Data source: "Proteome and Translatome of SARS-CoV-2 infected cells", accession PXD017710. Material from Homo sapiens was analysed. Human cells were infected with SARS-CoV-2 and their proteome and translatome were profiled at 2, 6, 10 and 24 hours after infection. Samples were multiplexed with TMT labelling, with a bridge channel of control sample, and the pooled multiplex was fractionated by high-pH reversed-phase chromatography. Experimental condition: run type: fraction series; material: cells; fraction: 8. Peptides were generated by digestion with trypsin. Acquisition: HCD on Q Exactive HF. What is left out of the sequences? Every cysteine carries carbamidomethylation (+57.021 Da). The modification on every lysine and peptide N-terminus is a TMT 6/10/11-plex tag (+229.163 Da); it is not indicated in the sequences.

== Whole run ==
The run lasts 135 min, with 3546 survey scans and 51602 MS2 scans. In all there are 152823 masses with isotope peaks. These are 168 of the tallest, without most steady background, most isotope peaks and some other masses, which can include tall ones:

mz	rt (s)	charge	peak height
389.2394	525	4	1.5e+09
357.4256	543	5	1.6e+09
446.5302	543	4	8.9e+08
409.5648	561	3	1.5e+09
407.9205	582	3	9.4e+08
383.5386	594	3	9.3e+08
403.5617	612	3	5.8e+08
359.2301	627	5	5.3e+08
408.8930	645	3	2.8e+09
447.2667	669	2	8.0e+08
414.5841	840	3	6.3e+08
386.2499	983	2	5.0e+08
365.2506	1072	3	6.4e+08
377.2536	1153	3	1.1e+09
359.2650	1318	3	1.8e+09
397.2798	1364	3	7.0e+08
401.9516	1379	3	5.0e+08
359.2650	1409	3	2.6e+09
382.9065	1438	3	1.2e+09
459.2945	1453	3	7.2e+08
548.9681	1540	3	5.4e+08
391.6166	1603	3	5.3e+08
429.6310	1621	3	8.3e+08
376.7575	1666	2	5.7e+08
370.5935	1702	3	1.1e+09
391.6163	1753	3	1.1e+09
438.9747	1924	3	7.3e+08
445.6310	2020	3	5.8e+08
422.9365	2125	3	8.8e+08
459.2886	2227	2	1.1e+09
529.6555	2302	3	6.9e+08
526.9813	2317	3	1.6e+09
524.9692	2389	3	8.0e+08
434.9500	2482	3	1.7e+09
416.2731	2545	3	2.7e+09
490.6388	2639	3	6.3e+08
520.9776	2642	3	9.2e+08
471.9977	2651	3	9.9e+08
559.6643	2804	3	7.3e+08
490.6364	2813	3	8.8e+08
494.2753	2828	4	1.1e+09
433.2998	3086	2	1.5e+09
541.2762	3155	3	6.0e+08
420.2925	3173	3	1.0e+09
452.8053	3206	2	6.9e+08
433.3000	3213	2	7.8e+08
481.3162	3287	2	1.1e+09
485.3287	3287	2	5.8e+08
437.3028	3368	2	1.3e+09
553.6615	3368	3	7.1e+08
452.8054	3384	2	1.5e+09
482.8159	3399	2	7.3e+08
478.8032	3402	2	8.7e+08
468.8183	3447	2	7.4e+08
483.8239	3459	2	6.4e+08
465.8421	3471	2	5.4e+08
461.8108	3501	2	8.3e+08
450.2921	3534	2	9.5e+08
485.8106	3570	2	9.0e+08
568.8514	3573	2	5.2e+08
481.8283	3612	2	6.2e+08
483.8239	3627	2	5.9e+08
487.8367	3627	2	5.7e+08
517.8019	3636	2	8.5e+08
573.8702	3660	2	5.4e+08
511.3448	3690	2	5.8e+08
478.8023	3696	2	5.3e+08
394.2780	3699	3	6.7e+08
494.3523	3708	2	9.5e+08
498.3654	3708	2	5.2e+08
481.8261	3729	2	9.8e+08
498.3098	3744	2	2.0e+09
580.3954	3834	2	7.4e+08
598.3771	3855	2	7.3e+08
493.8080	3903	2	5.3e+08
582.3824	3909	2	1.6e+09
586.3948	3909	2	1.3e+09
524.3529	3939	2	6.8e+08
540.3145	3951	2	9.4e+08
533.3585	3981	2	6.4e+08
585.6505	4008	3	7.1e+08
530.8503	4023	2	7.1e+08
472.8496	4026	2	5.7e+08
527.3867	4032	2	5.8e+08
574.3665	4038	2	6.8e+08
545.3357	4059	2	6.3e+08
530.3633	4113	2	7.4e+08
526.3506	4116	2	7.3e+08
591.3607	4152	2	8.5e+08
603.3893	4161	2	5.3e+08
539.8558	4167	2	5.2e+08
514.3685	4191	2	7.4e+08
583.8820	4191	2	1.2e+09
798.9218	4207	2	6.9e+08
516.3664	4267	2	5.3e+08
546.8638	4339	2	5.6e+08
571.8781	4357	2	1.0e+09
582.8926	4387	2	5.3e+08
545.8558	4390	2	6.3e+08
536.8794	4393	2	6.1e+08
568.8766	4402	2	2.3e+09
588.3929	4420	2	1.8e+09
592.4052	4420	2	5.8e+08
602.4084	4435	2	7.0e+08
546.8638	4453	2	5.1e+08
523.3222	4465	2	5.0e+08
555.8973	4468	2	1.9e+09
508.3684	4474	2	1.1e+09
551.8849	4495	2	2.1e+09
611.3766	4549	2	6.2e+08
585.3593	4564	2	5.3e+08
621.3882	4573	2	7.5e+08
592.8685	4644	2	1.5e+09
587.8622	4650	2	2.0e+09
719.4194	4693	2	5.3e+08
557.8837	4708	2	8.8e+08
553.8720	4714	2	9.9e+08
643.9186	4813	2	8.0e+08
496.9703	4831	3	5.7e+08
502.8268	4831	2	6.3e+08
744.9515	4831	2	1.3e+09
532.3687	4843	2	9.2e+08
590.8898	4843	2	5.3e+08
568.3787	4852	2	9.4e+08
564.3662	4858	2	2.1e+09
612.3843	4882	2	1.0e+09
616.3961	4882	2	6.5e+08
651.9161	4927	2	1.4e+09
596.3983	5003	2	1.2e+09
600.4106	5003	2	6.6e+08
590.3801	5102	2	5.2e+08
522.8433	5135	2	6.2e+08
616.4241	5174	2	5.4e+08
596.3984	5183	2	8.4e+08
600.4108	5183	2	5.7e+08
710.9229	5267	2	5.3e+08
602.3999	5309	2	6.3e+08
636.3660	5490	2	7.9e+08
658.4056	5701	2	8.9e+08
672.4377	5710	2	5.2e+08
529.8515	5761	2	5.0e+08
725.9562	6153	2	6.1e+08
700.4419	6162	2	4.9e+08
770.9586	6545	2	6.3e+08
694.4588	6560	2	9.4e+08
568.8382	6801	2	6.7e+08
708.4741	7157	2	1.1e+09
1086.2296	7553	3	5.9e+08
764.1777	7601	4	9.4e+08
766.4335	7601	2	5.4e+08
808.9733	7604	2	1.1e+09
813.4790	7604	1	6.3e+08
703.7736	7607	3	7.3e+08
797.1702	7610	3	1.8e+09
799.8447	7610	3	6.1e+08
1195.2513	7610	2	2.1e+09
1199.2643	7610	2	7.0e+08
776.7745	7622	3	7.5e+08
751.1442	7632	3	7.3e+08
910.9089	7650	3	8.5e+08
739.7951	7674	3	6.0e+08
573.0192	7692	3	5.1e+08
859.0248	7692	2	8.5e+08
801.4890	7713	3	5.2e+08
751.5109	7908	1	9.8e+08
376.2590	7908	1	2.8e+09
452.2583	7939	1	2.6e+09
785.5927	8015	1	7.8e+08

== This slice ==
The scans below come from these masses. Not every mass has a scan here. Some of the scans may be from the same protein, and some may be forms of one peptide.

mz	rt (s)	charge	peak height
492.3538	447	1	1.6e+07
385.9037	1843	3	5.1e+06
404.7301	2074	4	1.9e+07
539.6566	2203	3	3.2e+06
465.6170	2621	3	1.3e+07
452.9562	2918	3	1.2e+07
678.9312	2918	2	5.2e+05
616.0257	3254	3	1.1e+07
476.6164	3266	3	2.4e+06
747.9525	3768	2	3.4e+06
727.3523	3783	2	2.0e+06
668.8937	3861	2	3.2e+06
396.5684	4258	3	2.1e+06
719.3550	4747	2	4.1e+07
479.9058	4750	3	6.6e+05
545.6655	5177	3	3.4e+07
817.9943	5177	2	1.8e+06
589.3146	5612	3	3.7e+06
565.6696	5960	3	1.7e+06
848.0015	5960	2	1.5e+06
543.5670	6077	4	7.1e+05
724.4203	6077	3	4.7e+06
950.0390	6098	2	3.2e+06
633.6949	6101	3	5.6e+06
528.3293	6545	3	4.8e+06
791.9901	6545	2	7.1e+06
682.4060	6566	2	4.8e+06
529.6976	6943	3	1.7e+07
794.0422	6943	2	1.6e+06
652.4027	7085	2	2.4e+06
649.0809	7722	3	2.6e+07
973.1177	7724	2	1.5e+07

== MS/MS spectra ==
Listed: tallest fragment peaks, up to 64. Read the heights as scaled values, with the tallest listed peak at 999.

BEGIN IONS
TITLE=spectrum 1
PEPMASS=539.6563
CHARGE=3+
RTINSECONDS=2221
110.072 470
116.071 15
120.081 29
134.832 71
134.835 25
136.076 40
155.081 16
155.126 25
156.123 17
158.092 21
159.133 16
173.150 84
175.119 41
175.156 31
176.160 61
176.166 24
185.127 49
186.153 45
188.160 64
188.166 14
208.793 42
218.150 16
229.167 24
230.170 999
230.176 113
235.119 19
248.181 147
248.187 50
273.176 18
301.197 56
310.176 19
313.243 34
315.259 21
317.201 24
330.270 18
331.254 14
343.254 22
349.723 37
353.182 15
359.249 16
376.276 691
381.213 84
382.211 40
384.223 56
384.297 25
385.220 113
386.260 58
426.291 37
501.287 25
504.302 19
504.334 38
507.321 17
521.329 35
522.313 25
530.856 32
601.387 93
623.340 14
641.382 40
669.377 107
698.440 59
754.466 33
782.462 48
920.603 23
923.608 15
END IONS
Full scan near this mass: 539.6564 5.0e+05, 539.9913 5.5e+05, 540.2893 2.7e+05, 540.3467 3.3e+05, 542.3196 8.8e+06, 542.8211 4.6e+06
Ranking: {"SPSPALHPPQK": 0.99}
Protein: 3'-5' RNA helicase YTHDC2 (YTHDC2, Q9H6S0)
Fragment annotation: 110.07 immonium H | 230.17 whole tag | 301.20 y3++ | 317.20 b1 | 349.72 y4++ | 353.18 int(PSPA) | 359.25 y1-NH3 | 376.28 y1 | 386.26 a2 | 501.29 b3 | 504.33 y2 | 601.39 y3 | 641.38 a5 | 669.38 b5 | 698.44 y4 | 754.47 a6 | 782.46 b6

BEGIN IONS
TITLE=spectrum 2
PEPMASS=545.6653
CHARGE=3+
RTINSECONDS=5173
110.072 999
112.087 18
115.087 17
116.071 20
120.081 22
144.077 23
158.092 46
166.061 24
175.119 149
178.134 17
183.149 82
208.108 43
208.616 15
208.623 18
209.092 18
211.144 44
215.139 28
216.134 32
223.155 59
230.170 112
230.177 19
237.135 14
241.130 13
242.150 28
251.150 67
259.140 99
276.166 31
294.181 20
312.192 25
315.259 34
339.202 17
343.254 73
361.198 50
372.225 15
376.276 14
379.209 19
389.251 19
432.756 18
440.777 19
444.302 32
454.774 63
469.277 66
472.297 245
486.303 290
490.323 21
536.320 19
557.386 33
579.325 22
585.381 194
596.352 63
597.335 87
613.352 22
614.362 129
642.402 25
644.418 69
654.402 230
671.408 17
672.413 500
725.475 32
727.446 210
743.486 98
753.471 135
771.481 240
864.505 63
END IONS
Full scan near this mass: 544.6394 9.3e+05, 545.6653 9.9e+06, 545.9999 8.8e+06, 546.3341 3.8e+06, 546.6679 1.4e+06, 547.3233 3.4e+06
Ranking: {"LELSVHLQPITR": 0.99}
Protein: U5 small nuclear ribonucleoprotein 200 kDa helicase (SNRNP200, O75643)
Fragment annotation: 110.07 immonium H | 112.09 immonium R-NH3 | 158.09 y1-NH3 | 175.12 y1 | 183.15 int(PI-CO) | 211.14 int(PI) | 215.14 int(IT) | 223.16 int(HL-CO) | 230.17 whole tag | 237.14 int(VH) | 242.15 int(LQ) | 251.15 int(HL) | 259.14 y2-NH3 | 276.17 y2 | 294.18 int(PIT-H2O) | 312.19 int(PIT) | 315.26 a1 | 339.20 int(LQP) | 343.25 b1 | 372.23 y3-NH3 | 379.21 int(HLQ) | 389.25 y3 | 432.76 y7++ | 444.30 a2 | 454.77 b6++ | 469.28 y4-NH3 | 472.30 b2 | 486.30 y4 | 557.39 a3 | 585.38 b3 | 596.35 y5-H2O | 597.34 y5-NH3 | 614.36 y5 | 644.42 a4 | 654.40 b4-H2O | 671.41 b10-H2O++ | 672.41 b4 | 727.45 y6 | 743.49 a5 | 753.47 b5-H2O | 771.48 b5 | 864.51 y7

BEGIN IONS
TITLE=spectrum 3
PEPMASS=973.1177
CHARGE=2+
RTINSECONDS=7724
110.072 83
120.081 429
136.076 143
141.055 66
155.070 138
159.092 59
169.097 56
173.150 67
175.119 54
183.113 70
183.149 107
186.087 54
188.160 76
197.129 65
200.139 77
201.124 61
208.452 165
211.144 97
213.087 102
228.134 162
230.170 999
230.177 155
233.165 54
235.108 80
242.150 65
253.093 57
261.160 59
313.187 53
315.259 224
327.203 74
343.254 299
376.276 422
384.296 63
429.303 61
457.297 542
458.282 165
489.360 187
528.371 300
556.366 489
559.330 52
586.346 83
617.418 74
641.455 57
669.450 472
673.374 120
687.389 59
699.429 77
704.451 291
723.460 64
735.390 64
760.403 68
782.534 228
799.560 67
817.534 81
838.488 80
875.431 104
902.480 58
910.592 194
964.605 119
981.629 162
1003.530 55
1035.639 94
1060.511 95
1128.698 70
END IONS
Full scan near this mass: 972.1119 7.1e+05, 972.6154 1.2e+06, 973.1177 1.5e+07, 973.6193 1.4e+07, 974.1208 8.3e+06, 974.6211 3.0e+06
Ranking: {"INVLLQAFISQLK": 0.99}
Protein: U5 small nuclear ribonucleoprotein 200 kDa helicase (SNRNP200, O75643)
Fragment annotation: 120.08 immonium F | 183.11 int(IS-H2O) | 201.12 int(IS) | 230.17 whole tag | 233.17 int(FI-CO) | 242.15 int(LQ) | 261.16 int(FI) | 313.19 int(LQA) | 315.26 a1 | 327.20 int(NVL) | 343.25 b1 | 376.28 y1 | 429.30 a2 | 457.30 b2 | 489.36 y2 | 528.37 a3 | 556.37 b3 | 617.42 y3 | 641.46 a4 | 669.45 b4 | 704.45 y4 | 782.53 b5 | 817.53 y5 | 910.59 b6 | 964.61 y6 | 981.63 b7 | 1035.64 y7 | 1128.70 b8

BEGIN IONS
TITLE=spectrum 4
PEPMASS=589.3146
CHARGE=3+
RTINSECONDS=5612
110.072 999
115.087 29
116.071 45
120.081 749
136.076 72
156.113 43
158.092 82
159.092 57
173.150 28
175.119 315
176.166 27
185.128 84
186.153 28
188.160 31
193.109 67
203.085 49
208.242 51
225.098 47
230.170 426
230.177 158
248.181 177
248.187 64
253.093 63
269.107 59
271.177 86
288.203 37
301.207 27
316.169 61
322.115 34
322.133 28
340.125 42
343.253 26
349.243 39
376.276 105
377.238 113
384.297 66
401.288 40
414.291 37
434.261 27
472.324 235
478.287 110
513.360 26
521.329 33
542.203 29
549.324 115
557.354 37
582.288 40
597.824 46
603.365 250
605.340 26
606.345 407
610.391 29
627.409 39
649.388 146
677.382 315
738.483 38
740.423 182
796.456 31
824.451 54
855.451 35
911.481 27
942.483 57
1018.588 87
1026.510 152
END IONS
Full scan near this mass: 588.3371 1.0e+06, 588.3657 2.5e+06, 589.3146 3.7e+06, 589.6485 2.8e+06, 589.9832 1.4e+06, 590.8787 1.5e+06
Ranking: {"FTAGAFSDHMALLR": 0.99}
Protein: 3'-5' RNA helicase YTHDC2 (YTHDC2, Q9H6S0)
Fragment annotation: 110.07 immonium H | 120.08 immonium F | 158.09 y1-NH3 | 175.12 y1 | 185.13 int(AL) | 203.09 int(MA) | 225.10 int(DH-CO) | 230.17 whole tag | 253.09 int(DH) | 269.11 int(HM) | 271.18 y2-NH3 | 288.20 y2 | 316.17 int(MAL) | 322.12 int(SDH-H2O) | 340.13 int(SDH) | 349.24 a1 | 377.24 b1 | 401.29 y3 | 472.32 y4 | 478.29 b2 | 521.33 a3 | 549.32 b3 | 582.29 b9++ | 603.37 y5 | 606.35 b4 | 649.39 a5 | 677.38 b5 | 740.42 y6 | 796.46 a6 | 824.45 b6 | 855.45 y7 | 911.48 b7 | 942.48 y8 | 1026.51 b8

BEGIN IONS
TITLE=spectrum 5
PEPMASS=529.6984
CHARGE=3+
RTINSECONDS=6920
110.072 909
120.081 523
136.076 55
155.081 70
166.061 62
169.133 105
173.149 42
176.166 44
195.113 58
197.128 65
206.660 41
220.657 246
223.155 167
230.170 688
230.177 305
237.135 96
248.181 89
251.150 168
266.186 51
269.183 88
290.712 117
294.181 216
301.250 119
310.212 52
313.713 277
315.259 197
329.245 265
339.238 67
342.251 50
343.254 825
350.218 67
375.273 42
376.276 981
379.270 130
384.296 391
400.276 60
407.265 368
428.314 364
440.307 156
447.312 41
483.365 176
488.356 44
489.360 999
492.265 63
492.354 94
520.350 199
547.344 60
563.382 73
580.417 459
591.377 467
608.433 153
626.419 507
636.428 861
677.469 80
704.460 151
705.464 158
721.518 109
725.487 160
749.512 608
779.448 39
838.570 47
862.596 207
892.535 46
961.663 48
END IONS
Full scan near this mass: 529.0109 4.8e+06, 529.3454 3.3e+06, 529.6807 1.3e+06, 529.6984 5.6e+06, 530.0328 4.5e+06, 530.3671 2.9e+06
Ranking: {"LPPVLLVHLK": 0.99}
Protein: Ubiquitin carboxyl-terminal hydrolase 8 (USP8, P40818)
Fragment annotation: 110.07 immonium H | 169.13 int(PV-CO) | 195.11 int(PP) | 197.13 int(PV) | 223.16 int(HL-CO) | 230.17 whole tag | 237.14 int(VH) | 251.15 int(HL) | 294.18 int(PPV) | 310.21 int(PVL) | 313.71 y3++ | 315.26 a1 | 343.25 b1 | 350.22 int(LVH) | 376.28 y1 | 407.27 int(PPVL) | 440.31 b2 | 489.36 y2 | 520.35 int(PPVLL) | 608.43 a4 | 626.42 y3 | 636.43 b4 | 721.52 a5 | 725.49 y4 | 749.51 b5 | 838.57 y5 | 862.60 b6 | 961.66 b7

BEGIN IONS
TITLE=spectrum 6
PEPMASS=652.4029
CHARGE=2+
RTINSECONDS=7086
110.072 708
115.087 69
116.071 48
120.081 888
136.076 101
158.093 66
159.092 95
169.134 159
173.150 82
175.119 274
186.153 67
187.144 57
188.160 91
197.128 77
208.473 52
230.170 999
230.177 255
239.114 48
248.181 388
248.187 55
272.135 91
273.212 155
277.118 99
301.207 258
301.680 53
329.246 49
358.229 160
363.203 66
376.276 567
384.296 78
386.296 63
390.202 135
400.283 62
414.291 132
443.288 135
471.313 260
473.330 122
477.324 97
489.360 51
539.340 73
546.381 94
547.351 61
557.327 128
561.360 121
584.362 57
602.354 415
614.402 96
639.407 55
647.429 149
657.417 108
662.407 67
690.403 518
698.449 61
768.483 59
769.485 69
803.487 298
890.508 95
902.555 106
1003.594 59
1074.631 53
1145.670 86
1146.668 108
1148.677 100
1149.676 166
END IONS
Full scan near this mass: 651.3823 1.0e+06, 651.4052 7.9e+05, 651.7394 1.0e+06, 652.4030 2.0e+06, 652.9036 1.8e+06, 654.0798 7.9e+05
Ranking: {"AIFEIVLNR": 0.99}
Protein: U5 small nuclear ribonucleoprotein 200 kDa helicase (SNRNP200, O75643)
Fragment annotation: 120.08 immonium F | 158.09 y1-NH3 | 175.12 y1 | 230.17 whole tag | 272.14 y2-NH3 | 273.21 a1 | 301.21 b1 | 386.30 a2 | 390.20 int(IFE) | 414.29 b2 | 561.36 b3 | 614.40 y5 | 662.41 a4 | 690.40 b4 | 803.49 b5 | 890.51 y7 | 902.56 b6 | 1003.59 y8

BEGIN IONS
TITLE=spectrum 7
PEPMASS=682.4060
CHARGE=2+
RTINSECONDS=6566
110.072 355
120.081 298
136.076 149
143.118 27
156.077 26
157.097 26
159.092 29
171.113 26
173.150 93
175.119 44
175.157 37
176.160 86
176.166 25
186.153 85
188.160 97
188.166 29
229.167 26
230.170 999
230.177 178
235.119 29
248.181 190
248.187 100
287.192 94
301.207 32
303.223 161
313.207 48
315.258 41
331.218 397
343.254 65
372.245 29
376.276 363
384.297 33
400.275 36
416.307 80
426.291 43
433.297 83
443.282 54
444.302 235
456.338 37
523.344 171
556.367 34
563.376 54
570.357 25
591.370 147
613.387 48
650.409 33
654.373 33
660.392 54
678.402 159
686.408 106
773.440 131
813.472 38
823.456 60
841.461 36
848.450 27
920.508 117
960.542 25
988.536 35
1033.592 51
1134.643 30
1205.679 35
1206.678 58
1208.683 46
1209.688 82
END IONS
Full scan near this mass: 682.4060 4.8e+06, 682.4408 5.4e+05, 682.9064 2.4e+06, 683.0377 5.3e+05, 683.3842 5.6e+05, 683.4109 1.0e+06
Ranking: {"TIFSYFK": 0.99}
Protein: Probable ATP-dependent RNA helicase DDX41 (DDX41, Q9UJV9)
Fragment annotation: 120.08 immonium F | 136.08 immonium Y | 230.17 whole tag | 303.22 a1 | 331.22 b1 | 376.28 y1 | 416.31 a2 | 426.29 b2-H2O | 444.30 b2 | 523.34 y2 | 563.38 a3 | 591.37 b3 | 650.41 a4 | 660.39 b4-H2O | 678.40 b4 | 686.41 y3 | 773.44 y4 | 813.47 a5 | 823.46 b5-H2O | 841.46 b5 | 920.51 y5 | 960.54 a6 | 988.54 b6 | 1033.59 y6

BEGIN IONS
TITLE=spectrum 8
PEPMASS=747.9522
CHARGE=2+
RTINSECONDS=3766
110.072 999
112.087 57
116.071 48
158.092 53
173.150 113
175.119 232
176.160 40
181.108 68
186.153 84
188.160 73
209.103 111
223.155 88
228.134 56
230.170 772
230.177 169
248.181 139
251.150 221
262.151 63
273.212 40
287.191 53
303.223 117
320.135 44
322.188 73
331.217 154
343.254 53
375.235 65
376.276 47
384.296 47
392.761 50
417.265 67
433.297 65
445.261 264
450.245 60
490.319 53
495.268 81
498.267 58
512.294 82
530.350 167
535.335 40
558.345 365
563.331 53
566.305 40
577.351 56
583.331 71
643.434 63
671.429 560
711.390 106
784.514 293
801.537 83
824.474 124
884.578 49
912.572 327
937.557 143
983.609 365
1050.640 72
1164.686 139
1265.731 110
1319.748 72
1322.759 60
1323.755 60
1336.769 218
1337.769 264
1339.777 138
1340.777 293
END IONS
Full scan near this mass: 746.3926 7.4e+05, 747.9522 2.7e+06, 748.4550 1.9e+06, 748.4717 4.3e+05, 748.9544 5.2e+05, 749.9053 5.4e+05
Ranking: {"TNLLLQAHLSR": 0.99}
Protein: U5 small nuclear ribonucleoprotein 200 kDa helicase (SNRNP200, O75643)
Fragment annotation: 110.07 immonium H | 112.09 immonium R-NH3 | 158.09 y1-NH3 | 175.12 y1 | 181.11 int(AH-CO) | 209.10 int(AH) | 223.16 int(HL-CO) | 228.13 int(NL) | 230.17 whole tag | 251.15 int(HL) | 262.15 y2 | 303.22 a1 | 322.19 int(AHL) | 331.22 b1 | 375.24 y3 | 417.27 a2 | 445.26 b2 | 450.25 int(LQAH) | 495.27 y4-NH3 | 512.29 y4 | 530.35 a3 | 558.35 b3 | 566.31 y5-NH3 | 583.33 y5 | 643.43 a4 | 671.43 b4 | 711.39 y6 | 784.51 b5 | 824.47 y7 | 884.58 a6 | 912.57 b6 | 937.56 y8 | 983.61 b7 | 1050.64 y9 | 1164.69 y10

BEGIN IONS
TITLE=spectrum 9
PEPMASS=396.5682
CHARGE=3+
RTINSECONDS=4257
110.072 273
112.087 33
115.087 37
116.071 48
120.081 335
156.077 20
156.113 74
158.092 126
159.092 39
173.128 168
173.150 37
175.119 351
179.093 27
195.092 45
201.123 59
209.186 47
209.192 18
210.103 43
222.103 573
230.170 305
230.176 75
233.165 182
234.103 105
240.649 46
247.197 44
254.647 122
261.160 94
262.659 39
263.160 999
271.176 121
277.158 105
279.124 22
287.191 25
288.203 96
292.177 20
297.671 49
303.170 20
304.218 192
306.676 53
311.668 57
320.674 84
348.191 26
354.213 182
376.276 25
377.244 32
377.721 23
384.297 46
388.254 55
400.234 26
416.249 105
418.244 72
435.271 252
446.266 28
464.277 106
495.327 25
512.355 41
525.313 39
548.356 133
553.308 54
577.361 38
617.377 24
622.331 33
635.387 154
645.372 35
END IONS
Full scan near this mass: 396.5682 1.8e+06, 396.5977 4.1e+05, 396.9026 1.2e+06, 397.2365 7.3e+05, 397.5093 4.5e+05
Ranking: {"WHSLFLR": 0.99}
Protein: 3'-5' RNA helicase YTHDC2 (YTHDC2, Q9H6S0)
Fragment annotation: 110.07 immonium H | 112.09 immonium R-NH3 | 120.08 immonium F | 158.09 y1-NH3 | 159.09 immonium W | 175.12 y1 | 230.17 whole tag | 271.18 y2-NH3 | 277.16 b2++ | 288.20 y2 | 311.67 b3-H2O++ | 320.67 b3++ | 348.19 int(SLF) | 377.72 y6-H2O++ | 388.25 a1 | 416.25 b1 | 418.24 y3-NH3 | 435.27 y3 | 525.31 a2 | 548.36 y4 | 553.31 b2 | 617.38 y5-H2O | 622.33 b3-H2O | 635.39 y5

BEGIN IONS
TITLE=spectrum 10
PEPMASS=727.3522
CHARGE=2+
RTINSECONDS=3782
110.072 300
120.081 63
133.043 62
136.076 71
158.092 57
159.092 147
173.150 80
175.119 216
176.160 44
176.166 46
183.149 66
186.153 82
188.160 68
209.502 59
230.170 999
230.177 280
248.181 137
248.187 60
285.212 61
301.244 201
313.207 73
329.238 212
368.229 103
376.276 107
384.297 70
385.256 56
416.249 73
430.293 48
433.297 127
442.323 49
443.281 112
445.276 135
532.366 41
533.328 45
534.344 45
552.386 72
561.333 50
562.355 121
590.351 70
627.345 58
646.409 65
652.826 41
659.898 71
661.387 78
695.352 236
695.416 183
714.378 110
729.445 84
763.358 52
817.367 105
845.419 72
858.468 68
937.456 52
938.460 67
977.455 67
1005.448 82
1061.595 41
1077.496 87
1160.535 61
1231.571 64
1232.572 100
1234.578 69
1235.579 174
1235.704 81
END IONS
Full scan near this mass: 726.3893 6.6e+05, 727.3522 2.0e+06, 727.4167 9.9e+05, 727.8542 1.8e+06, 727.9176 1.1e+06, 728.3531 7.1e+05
Ranking: {"M(ox)WQSMCPLR": 0.90}
Protein: U5 small nuclear ribonucleoprotein 200 kDa helicase (SNRNP200, O75643)
Fragment annotation: 133.04 immonium C(cam) | 158.09 y1-NH3 | 159.09 immonium W | 175.12 y1 | 230.17 whole tag | 368.23 y3-NH3 | 385.26 y3 | 627.35 b3-CH4SO | 695.35 precursor-CH4SO++ | 714.38 b4-CH4SO | 763.36 y6 | 845.42 b5-CH4SO | 1005.45 b6-CH4SO | 1077.50 y8

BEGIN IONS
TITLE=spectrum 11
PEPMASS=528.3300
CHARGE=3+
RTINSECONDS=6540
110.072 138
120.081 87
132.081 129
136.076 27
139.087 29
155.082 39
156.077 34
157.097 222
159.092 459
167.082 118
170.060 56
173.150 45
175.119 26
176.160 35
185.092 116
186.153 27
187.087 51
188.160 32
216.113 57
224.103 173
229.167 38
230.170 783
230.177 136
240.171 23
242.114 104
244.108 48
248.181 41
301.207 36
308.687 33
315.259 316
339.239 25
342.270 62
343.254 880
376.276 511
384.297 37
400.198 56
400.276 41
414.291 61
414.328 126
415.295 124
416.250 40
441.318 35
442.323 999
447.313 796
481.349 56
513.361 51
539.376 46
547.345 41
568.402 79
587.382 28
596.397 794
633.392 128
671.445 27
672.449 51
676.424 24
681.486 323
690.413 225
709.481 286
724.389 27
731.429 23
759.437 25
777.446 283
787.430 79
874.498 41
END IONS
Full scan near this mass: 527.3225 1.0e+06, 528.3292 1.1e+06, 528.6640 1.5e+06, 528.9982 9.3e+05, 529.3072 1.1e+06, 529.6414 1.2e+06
Ranking: {"IVPGLPSGWAK": 0.99}
Protein: Ubiquitin carboxyl-terminal hydrolase 8 (USP8, P40818)
Fragment annotation: 155.08 int(PG) | 157.10 int(PS-CO) | 159.09 immonium W | 167.08 int(PS-H2O) | 185.09 int(PS) | 216.11 int(GW-CO) | 224.10 int(PSG-H2O) | 230.17 whole tag | 242.11 int(PSG) | 244.11 int(GW) | 308.69 y3-NH3++ | 315.26 a1 | 343.25 b1 | 376.28 y1 | 414.33 a2 | 442.32 b2 | 447.31 y2 | 539.38 b3 | 568.40 a4 | 596.40 b4 | 633.39 y3 | 681.49 a5 | 690.41 y4 | 709.48 b5 | 759.44 y5-H2O | 777.45 y5 | 874.50 y6

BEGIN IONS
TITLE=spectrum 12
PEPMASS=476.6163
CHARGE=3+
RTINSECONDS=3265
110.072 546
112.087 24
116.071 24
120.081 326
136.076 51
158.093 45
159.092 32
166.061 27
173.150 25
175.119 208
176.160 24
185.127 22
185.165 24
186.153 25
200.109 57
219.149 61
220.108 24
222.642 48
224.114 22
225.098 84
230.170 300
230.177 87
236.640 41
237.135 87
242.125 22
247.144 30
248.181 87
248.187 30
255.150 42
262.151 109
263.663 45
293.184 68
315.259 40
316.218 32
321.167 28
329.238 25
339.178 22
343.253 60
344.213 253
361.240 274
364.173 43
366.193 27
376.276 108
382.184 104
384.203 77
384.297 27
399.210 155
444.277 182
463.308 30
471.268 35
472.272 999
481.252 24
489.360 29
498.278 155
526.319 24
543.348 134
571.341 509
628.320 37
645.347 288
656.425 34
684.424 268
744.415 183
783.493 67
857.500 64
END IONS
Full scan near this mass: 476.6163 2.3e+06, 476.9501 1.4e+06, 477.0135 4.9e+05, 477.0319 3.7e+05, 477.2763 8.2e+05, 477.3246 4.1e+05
Ranking: {"NQVLVFVHSR": 0.99}
Protein: U5 small nuclear ribonucleoprotein 200 kDa helicase (SNRNP200, O75643)
Fragment annotation: 110.07 immonium H | 112.09 immonium R-NH3 | 120.08 immonium F | 158.09 y1-NH3 | 175.12 y1 | 200.11 y3++ | 219.15 int(VF-CO) | 225.10 int(HS) | 230.17 whole tag | 237.14 int(VH) | 247.14 int(VF) | 262.15 y2 | 316.22 a1 | 344.21 b1 | 382.18 y3-NH3 | 384.20 int(FVH) | 399.21 y3 | 444.28 a2 | 472.27 b2 | 481.25 y4-NH3 | 498.28 y4 | 543.35 a3 | 571.34 b3 | 628.32 y5-NH3 | 645.35 y5 | 656.43 a4 | 684.42 b4 | 744.42 y6 | 783.49 b5 | 857.50 y7

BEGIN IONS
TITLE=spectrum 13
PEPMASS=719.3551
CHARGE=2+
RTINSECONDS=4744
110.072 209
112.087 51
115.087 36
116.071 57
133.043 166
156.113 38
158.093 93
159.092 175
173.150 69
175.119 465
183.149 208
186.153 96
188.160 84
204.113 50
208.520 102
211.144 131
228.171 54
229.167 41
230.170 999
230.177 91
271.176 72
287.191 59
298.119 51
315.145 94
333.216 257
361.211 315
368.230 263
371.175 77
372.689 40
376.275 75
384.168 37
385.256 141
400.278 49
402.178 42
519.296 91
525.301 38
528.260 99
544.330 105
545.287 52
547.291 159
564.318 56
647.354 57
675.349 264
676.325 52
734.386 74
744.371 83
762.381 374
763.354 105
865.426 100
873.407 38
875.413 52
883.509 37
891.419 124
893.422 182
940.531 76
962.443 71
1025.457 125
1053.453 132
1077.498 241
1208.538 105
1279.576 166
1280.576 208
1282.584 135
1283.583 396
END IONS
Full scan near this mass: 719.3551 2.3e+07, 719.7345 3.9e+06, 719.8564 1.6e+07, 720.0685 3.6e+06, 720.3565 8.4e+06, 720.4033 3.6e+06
Relative to scan 10, the neutral mass is about 15.99 Da lighter. Recurring here: scan 10's y1, y3, y6 and y8.
Ranking: {"MWQSMCPLR": 0.99}
Protein: U5 small nuclear ribonucleoprotein 200 kDa helicase (SNRNP200, O75643)
Fragment annotation: 112.09 immonium R-NH3 | 133.04 immonium C(cam) | 158.09 y1-NH3 | 159.09 immonium W | 175.12 y1 | 183.15 int(PL-CO) | 211.14 int(PL) | 230.17 whole tag | 271.18 y2-NH3 | 315.15 int(WQ) | 333.22 a1 | 361.21 b1 | 368.23 y3-NH3 | 371.18 int(CPL) | 384.17 int(WQS-H2O) | 385.26 y3 | 402.18 int(WQS) | 519.30 a2 | 528.26 y4-NH3 | 545.29 y4 | 547.29 b2 | 647.35 a3 | 675.35 b3 | 676.33 y5 | 734.39 a4 | 744.37 b4-H2O | 762.38 b4 | 763.35 y6 | 865.43 a5 | 873.41 y7-H2O | 875.41 b5-H2O | 891.42 y7 | 893.42 b5 | 1025.46 a6 | 1053.45 b6 | 1077.50 y8

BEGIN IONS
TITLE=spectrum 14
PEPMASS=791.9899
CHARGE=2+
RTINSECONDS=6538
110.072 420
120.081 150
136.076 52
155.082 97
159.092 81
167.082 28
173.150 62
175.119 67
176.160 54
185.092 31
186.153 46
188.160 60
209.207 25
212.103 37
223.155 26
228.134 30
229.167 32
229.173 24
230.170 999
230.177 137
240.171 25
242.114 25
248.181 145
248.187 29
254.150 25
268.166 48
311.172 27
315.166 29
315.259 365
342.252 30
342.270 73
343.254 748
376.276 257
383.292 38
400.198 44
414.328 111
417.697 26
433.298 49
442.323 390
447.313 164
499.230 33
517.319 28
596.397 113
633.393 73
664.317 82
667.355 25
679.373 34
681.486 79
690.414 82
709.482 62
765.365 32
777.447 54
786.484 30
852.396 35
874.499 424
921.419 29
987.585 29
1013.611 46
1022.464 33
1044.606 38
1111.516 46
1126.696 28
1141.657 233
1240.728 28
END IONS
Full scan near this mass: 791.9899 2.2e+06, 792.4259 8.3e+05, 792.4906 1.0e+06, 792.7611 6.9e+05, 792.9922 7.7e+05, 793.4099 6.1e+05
The same neutral mass as scan 11, in a different charge state and at about the same time. Recurring here: scan 11's b4, b5, y1, y2, y3, y4, y5 and y6.
Ranking: {"IVPGLPSGWAK": 0.99}
Protein: Ubiquitin carboxyl-terminal hydrolase 8 (USP8, P40818)
Fragment annotation: 155.08 int(PG) | 159.09 immonium W | 167.08 int(PS-H2O) | 185.09 int(PS) | 230.17 whole tag | 242.11 int(PSG) | 254.15 int(VPG) | 268.17 int(PGL) | 315.26 a1 | 343.25 b1 | 376.28 y1 | 414.33 a2 | 442.32 b2 | 447.31 y2 | 499.23 int(PSGWA) | 596.40 b4 | 633.39 y3 | 681.49 a5 | 690.41 y4 | 709.48 b5 | 777.45 y5 | 874.50 y6 | 987.59 y7 | 1044.61 y8 | 1141.66 y9 | 1240.73 y10

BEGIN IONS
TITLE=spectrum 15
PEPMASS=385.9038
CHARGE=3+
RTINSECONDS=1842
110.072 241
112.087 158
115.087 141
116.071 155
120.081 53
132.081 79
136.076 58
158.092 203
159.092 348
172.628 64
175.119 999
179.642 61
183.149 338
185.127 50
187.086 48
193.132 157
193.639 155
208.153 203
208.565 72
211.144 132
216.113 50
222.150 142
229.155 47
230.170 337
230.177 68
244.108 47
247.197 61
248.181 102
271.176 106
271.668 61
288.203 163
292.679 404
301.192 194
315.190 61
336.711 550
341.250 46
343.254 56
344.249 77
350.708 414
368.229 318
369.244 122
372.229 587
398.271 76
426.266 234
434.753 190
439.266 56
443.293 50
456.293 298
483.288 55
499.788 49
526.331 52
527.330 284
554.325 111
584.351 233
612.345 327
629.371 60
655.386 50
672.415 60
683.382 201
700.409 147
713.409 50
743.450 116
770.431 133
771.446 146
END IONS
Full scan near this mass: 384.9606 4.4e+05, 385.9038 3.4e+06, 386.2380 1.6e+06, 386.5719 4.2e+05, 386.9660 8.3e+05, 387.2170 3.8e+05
Ranking: {"RGWAAPIR": 0.99}
Protein: Haloacid dehalogenase-like hydrolase domain-containing 5 (HDHD5, Q9BXW7)
Fragment annotation: 112.09 immonium R-NH3 | 158.09 y1-NH3 | 159.09 immonium W | 175.12 y1 | 183.15 int(PI-CO) | 193.13 y3++ | 193.64 b1++ | 211.14 int(PI) | 216.11 int(GW-CO) | 222.15 b2++ | 230.17 whole tag | 244.11 int(GW) | 271.18 y2-NH3 | 288.20 y2 | 315.19 b3++ | 350.71 b4++ | 368.23 y3-NH3 | 426.27 b2-NH3 | 434.75 b6++ | 439.27 y4-NH3 | 443.29 b2 | 456.29 y4 | 527.33 y5 | 612.35 b3-NH3 | 629.37 b3 | 672.42 a4 | 683.38 b4-NH3 | 700.41 b4 | 713.41 y6 | 743.45 a5 | 770.43 y7 | 771.45 b5

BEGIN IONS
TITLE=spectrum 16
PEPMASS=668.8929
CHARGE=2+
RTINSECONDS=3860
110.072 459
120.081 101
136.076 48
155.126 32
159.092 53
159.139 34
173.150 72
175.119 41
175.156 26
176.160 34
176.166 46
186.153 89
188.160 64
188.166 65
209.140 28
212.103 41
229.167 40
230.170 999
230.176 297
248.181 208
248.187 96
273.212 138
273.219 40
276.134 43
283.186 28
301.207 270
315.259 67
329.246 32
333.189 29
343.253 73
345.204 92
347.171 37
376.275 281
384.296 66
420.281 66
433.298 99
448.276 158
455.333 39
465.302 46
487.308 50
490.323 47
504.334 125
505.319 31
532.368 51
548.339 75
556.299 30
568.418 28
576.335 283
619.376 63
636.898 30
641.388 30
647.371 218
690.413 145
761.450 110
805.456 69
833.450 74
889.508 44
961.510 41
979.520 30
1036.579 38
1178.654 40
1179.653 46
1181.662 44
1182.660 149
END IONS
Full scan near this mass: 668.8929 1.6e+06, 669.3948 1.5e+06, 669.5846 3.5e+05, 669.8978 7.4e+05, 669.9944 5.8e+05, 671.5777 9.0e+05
Ranking: {"AFQAWQK": 0.99}
Protein: 3'-5' RNA helicase YTHDC2 (YTHDC2, Q9H6S0)
Fragment annotation: 120.08 immonium F | 159.09 immonium W | 230.17 whole tag | 273.21 a1 | 301.21 b1 | 347.17 int(FQA) | 376.28 y1 | 420.28 a2 | 448.28 b2 | 487.31 y2-NH3 | 504.33 y2 | 548.34 a3 | 576.34 b3 | 619.38 a4 | 647.37 b4 | 690.41 y3 | 761.45 y4 | 805.46 a5 | 833.45 b5 | 889.51 y5 | 961.51 b6 | 1036.58 y6

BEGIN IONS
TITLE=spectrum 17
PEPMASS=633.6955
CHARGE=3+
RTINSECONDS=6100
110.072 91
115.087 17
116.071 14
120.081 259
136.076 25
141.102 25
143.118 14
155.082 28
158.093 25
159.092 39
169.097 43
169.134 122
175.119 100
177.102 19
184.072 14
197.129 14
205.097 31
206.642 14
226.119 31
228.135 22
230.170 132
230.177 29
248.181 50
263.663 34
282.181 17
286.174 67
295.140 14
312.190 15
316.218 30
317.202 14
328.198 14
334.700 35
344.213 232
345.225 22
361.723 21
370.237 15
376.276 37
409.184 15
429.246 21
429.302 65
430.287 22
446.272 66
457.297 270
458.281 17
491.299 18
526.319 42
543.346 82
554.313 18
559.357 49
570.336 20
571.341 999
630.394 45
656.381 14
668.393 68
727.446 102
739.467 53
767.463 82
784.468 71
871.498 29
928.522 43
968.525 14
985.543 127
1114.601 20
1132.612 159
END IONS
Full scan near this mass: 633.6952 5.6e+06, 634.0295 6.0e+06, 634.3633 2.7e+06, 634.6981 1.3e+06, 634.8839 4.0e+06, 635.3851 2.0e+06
Ranking: {"NLNPVFGGSGPALTGLR": 0.99}
Protein: Ubiquitin carboxyl-terminal hydrolase 8 (USP8, P40818)
Fragment annotation: 120.08 immonium F | 141.10 int(PA-CO) | 155.08 int(GP) | 158.09 y1-NH3 | 169.10 int(PA) | 169.13 int(PV-CO) | 175.12 y1 | 177.10 int(FG-CO) | 197.13 int(PV) | 205.10 int(FG) | 226.12 int(GPA) | 228.14 int(LN) | 230.17 whole tag | 282.18 int(PAL) | 286.17 int(ALT) | 316.22 a1 | 328.20 y3-NH3 | 344.21 b1 | 345.23 y3 | 429.25 y4-NH3 | 429.30 a2 | 446.27 y4 | 457.30 b2 | 543.35 a3 | 554.31 b3-NH3 | 559.36 y5 | 571.34 b3 | 630.39 y6 | 668.39 b4 | 727.45 y7 | 739.47 a5 | 767.46 b5 | 784.47 y8 | 871.50 y9 | 928.52 y10 | 968.53 y11-NH3 | 985.54 y11 | 1114.60 y12-H2O | 1132.61 y12

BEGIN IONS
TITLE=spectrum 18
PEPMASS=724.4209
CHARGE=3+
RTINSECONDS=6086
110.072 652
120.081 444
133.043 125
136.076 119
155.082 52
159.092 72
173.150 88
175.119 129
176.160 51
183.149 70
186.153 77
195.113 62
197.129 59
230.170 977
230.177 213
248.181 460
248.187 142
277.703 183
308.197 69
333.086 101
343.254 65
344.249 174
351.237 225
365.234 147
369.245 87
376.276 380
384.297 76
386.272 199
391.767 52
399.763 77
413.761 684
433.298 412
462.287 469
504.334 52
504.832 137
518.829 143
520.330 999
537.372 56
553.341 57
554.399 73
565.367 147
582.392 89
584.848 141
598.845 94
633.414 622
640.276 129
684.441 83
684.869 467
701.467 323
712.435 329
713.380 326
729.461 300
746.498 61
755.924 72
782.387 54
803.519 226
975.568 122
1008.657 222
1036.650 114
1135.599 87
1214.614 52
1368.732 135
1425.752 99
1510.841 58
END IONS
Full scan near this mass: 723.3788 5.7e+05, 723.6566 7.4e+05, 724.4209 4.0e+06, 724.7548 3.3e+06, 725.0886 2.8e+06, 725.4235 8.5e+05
Ranking: {"RPVFPPLCGDGLLSGK": 0.99}
Protein: RNA-binding protein PNO1 (PNO1, Q9NRX1)
Fragment annotation: 120.08 immonium F | 133.04 immonium C(cam) | 195.11 int(PP) | 197.13 int(PV) | 230.17 whole tag | 308.20 int(PPL) | 333.09 int(CGD) | 365.23 b4++ | 376.28 y1 | 386.27 b1 | 413.76 b5++ | 433.30 y2 | 462.29 b6++ | 518.83 b7++ | 520.33 y3 | 554.40 a3 | 565.37 b3-NH3 | 582.39 b3 | 598.85 b8++ | 633.41 y4 | 640.28 int(PPLCGD) | 684.87 b10++ | 701.47 a4 | 712.44 b4-NH3 | 713.38 b11++ | 729.46 b4 | 746.50 y5 | 803.52 y6 | 975.57 y8 | 1008.66 a7 | 1036.65 b7 | 1135.60 y9 | 1368.73 b10 | 1425.75 b11

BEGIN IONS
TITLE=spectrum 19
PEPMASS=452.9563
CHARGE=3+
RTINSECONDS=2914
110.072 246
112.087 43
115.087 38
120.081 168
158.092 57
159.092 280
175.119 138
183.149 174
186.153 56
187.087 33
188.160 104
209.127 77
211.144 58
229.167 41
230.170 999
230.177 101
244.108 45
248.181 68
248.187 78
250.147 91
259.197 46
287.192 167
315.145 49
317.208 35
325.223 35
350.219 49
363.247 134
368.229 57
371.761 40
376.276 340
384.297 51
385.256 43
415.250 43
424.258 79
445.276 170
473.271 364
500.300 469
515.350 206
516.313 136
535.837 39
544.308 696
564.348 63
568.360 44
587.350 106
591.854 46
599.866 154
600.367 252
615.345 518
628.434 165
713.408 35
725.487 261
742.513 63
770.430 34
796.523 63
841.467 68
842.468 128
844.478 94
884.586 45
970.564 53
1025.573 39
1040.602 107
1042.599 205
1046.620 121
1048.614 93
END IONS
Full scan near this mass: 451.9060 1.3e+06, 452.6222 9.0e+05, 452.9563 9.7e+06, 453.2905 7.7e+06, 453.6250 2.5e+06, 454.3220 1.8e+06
Ranking: {"GWAAPIRK": 0.99}
Protein: Haloacid dehalogenase-like hydrolase domain-containing 5 (HDHD5, Q9BXW7)
Fragment annotation: 112.09 immonium R-NH3 | 159.09 immonium W | 183.15 int(PI-CO) | 211.14 int(PI) | 230.17 whole tag | 259.20 a1 | 287.19 b1 | 363.25 y4-NH3++ | 371.76 y4++ | 376.28 y1 | 445.28 a2 | 473.27 b2 | 515.35 y2-NH3 | 516.31 a3 | 535.84 y7++ | 544.31 b3 | 587.35 a4 | 615.35 b4 | 628.43 y3-NH3 | 725.49 y4-NH3 | 742.51 y4 | 796.52 y5-NH3 | 884.59 y6

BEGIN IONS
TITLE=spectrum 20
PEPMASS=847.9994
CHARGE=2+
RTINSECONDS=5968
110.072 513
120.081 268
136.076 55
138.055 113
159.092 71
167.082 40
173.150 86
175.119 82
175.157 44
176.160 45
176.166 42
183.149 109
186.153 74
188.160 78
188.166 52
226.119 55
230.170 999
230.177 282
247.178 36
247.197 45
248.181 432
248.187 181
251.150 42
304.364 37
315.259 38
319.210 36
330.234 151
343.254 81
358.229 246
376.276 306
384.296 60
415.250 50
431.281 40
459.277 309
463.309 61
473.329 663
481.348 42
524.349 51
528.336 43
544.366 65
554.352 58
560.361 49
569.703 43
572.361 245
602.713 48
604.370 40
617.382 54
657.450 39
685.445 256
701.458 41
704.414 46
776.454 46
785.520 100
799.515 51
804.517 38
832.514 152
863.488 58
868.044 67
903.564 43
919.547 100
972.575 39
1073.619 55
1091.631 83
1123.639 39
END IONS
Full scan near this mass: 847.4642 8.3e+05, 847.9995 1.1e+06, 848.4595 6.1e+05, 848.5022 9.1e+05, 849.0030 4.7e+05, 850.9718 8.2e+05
Ranking: {"QTLLFSATMPK": 0.99}
Protein: Probable ATP-dependent RNA helicase DDX41 (DDX41, Q9UJV9)
Fragment annotation: 120.08 immonium F | 230.17 whole tag | 330.23 a1 | 358.23 b1 | 376.28 y1 | 431.28 a2 | 459.28 b2 | 473.33 y2 | 544.37 a3 | 554.35 b3-H2O | 572.36 b3 | 604.37 y3 | 657.45 a4 | 685.45 b4 | 776.45 y5 | 804.52 a5 | 832.51 b5 | 863.49 y6 | 919.55 b6 | 972.58 b7-H2O | 1073.62 b8-H2O | 1091.63 b8 | 1123.64 y8

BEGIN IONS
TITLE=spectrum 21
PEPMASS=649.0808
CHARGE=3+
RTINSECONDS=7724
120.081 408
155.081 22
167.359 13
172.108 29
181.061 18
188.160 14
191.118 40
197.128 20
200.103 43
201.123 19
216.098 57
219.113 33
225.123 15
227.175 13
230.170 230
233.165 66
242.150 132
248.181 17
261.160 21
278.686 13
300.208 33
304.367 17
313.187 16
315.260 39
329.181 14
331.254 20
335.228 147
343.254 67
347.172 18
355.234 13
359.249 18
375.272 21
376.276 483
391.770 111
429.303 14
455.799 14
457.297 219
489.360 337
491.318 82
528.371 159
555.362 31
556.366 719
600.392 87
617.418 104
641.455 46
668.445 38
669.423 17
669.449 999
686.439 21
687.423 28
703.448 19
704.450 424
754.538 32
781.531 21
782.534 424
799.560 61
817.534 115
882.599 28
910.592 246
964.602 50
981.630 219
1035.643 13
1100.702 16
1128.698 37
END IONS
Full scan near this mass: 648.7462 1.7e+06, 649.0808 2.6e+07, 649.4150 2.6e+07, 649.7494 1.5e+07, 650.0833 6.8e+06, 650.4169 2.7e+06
The same neutral mass as scan 3, at another charge and at about the same time. Recurring here: scan 3's b8, y1, y2, y3, y4, y5, y6 and y7.
Ranking: {"INVLLQAFISQLK": 0.99}
Protein: U5 small nuclear ribonucleoprotein 200 kDa helicase (SNRNP200, O75643)
Fragment annotation: 120.08 immonium F | 172.11 int(QA-CO) | 191.12 int(AF-CO) | 200.10 int(QA) | 201.12 int(IS) | 216.10 int(SQ) | 219.11 int(AF) | 227.18 int(LL) | 230.17 whole tag | 233.17 int(FI-CO) | 242.15 int(LQ) | 261.16 int(FI) | 313.19 int(LQA) | 315.26 a1 | 329.18 int(ISQ) | 343.25 b1 | 347.17 int(QAF) | 355.23 int(LLQ) | 359.25 y1-NH3 | 376.28 y1 | 429.30 a2 | 457.30 b2 | 489.36 y2 | 528.37 a3 | 556.37 b3 | 600.39 y3-NH3 | 617.42 y3 | 641.46 a4 | 669.45 b4 | 686.44 y4-H2O | 687.42 y4-NH3 | 704.45 y4 | 754.54 a5 | 782.53 b5 | 817.53 y5 | 882.60 a6 | 910.59 b6 | 964.60 y6 | 981.63 b7 | 1035.64 y7 | 1100.70 a8 | 1128.70 b8

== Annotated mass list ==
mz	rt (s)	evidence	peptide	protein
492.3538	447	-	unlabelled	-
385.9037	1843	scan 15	RGWAAPIR	HDHD5
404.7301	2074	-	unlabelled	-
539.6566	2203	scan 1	SPSPALHPPQK	YTHDC2
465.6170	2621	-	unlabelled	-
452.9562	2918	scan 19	GWAAPIRK	HDHD5
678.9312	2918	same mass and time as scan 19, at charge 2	GWAAPIRK	HDHD5
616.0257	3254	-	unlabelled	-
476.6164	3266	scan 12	NQVLVFVHSR	SNRNP200
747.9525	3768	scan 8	TNLLLQAHLSR	SNRNP200
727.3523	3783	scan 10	M(ox)WQSMCPLR	SNRNP200
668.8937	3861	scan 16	AFQAWQK	YTHDC2
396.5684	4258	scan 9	WHSLFLR	YTHDC2
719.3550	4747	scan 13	MWQSMCPLR	SNRNP200
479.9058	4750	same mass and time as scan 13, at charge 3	MWQSMCPLR	SNRNP200
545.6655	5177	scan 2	LELSVHLQPITR	SNRNP200
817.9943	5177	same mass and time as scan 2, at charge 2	LELSVHLQPITR	SNRNP200
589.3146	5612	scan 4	FTAGAFSDHMALLR	YTHDC2
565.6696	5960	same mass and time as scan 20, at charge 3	QTLLFSATMPK	DDX41
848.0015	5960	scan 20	QTLLFSATMPK	DDX41
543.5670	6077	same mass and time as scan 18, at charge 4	RPVFPPLCGDGLLSGK	PNO1
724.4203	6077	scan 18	RPVFPPLCGDGLLSGK	PNO1
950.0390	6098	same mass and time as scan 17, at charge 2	NLNPVFGGSGPALTGLR	USP8
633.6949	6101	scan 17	NLNPVFGGSGPALTGLR	USP8
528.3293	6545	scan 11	IVPGLPSGWAK	USP8
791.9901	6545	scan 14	IVPGLPSGWAK	USP8
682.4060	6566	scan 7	TIFSYFK	DDX41
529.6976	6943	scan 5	LPPVLLVHLK	USP8
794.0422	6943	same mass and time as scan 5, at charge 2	LPPVLLVHLK	USP8
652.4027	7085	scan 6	AIFEIVLNR	SNRNP200
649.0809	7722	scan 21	INVLLQAFISQLK	SNRNP200
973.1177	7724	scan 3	INVLLQAFISQLK	SNRNP200

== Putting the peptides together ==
- Scans 1, 4, 9 and 16: 4 peptides of 3'-5' RNA helicase YTHDC2 (YTHDC2, Q9H6S0). These scans cover residues 889-909, 1130-1136 and 1221-1231 of its 1430 residues.
- Scans 2, 3, 6, 8, 10, 12, 13 and 21: 6 peptides of U5 small nuclear ribonucleoprotein 200 kDa helicase (SNRNP200, O75643). These scans cover residues 719-728, 1059-1071, 1094-1102, 1122-1130, 1184-1195 and 1891-1901 of its 2136 residues.
- Scans 5, 11, 14 and 17: 3 peptides of Ubiquitin carboxyl-terminal hydrolase 8 (USP8, P40818). These scans cover residues 647-657, 764-780 and 1003-1012 of its 1118 residues.
- Scans 7 and 20: 2 peptides of Probable ATP-dependent RNA helicase DDX41 (DDX41, Q9UJV9). These scans cover residues 360-366 and 370-380 of its 622 residues.
- Scans 15 and 19: 2 peptides of Haloacid dehalogenase-like hydrolase domain-containing 5 (HDHD5, Q9BXW7). These scans cover residues 299-307 of its 423 residues.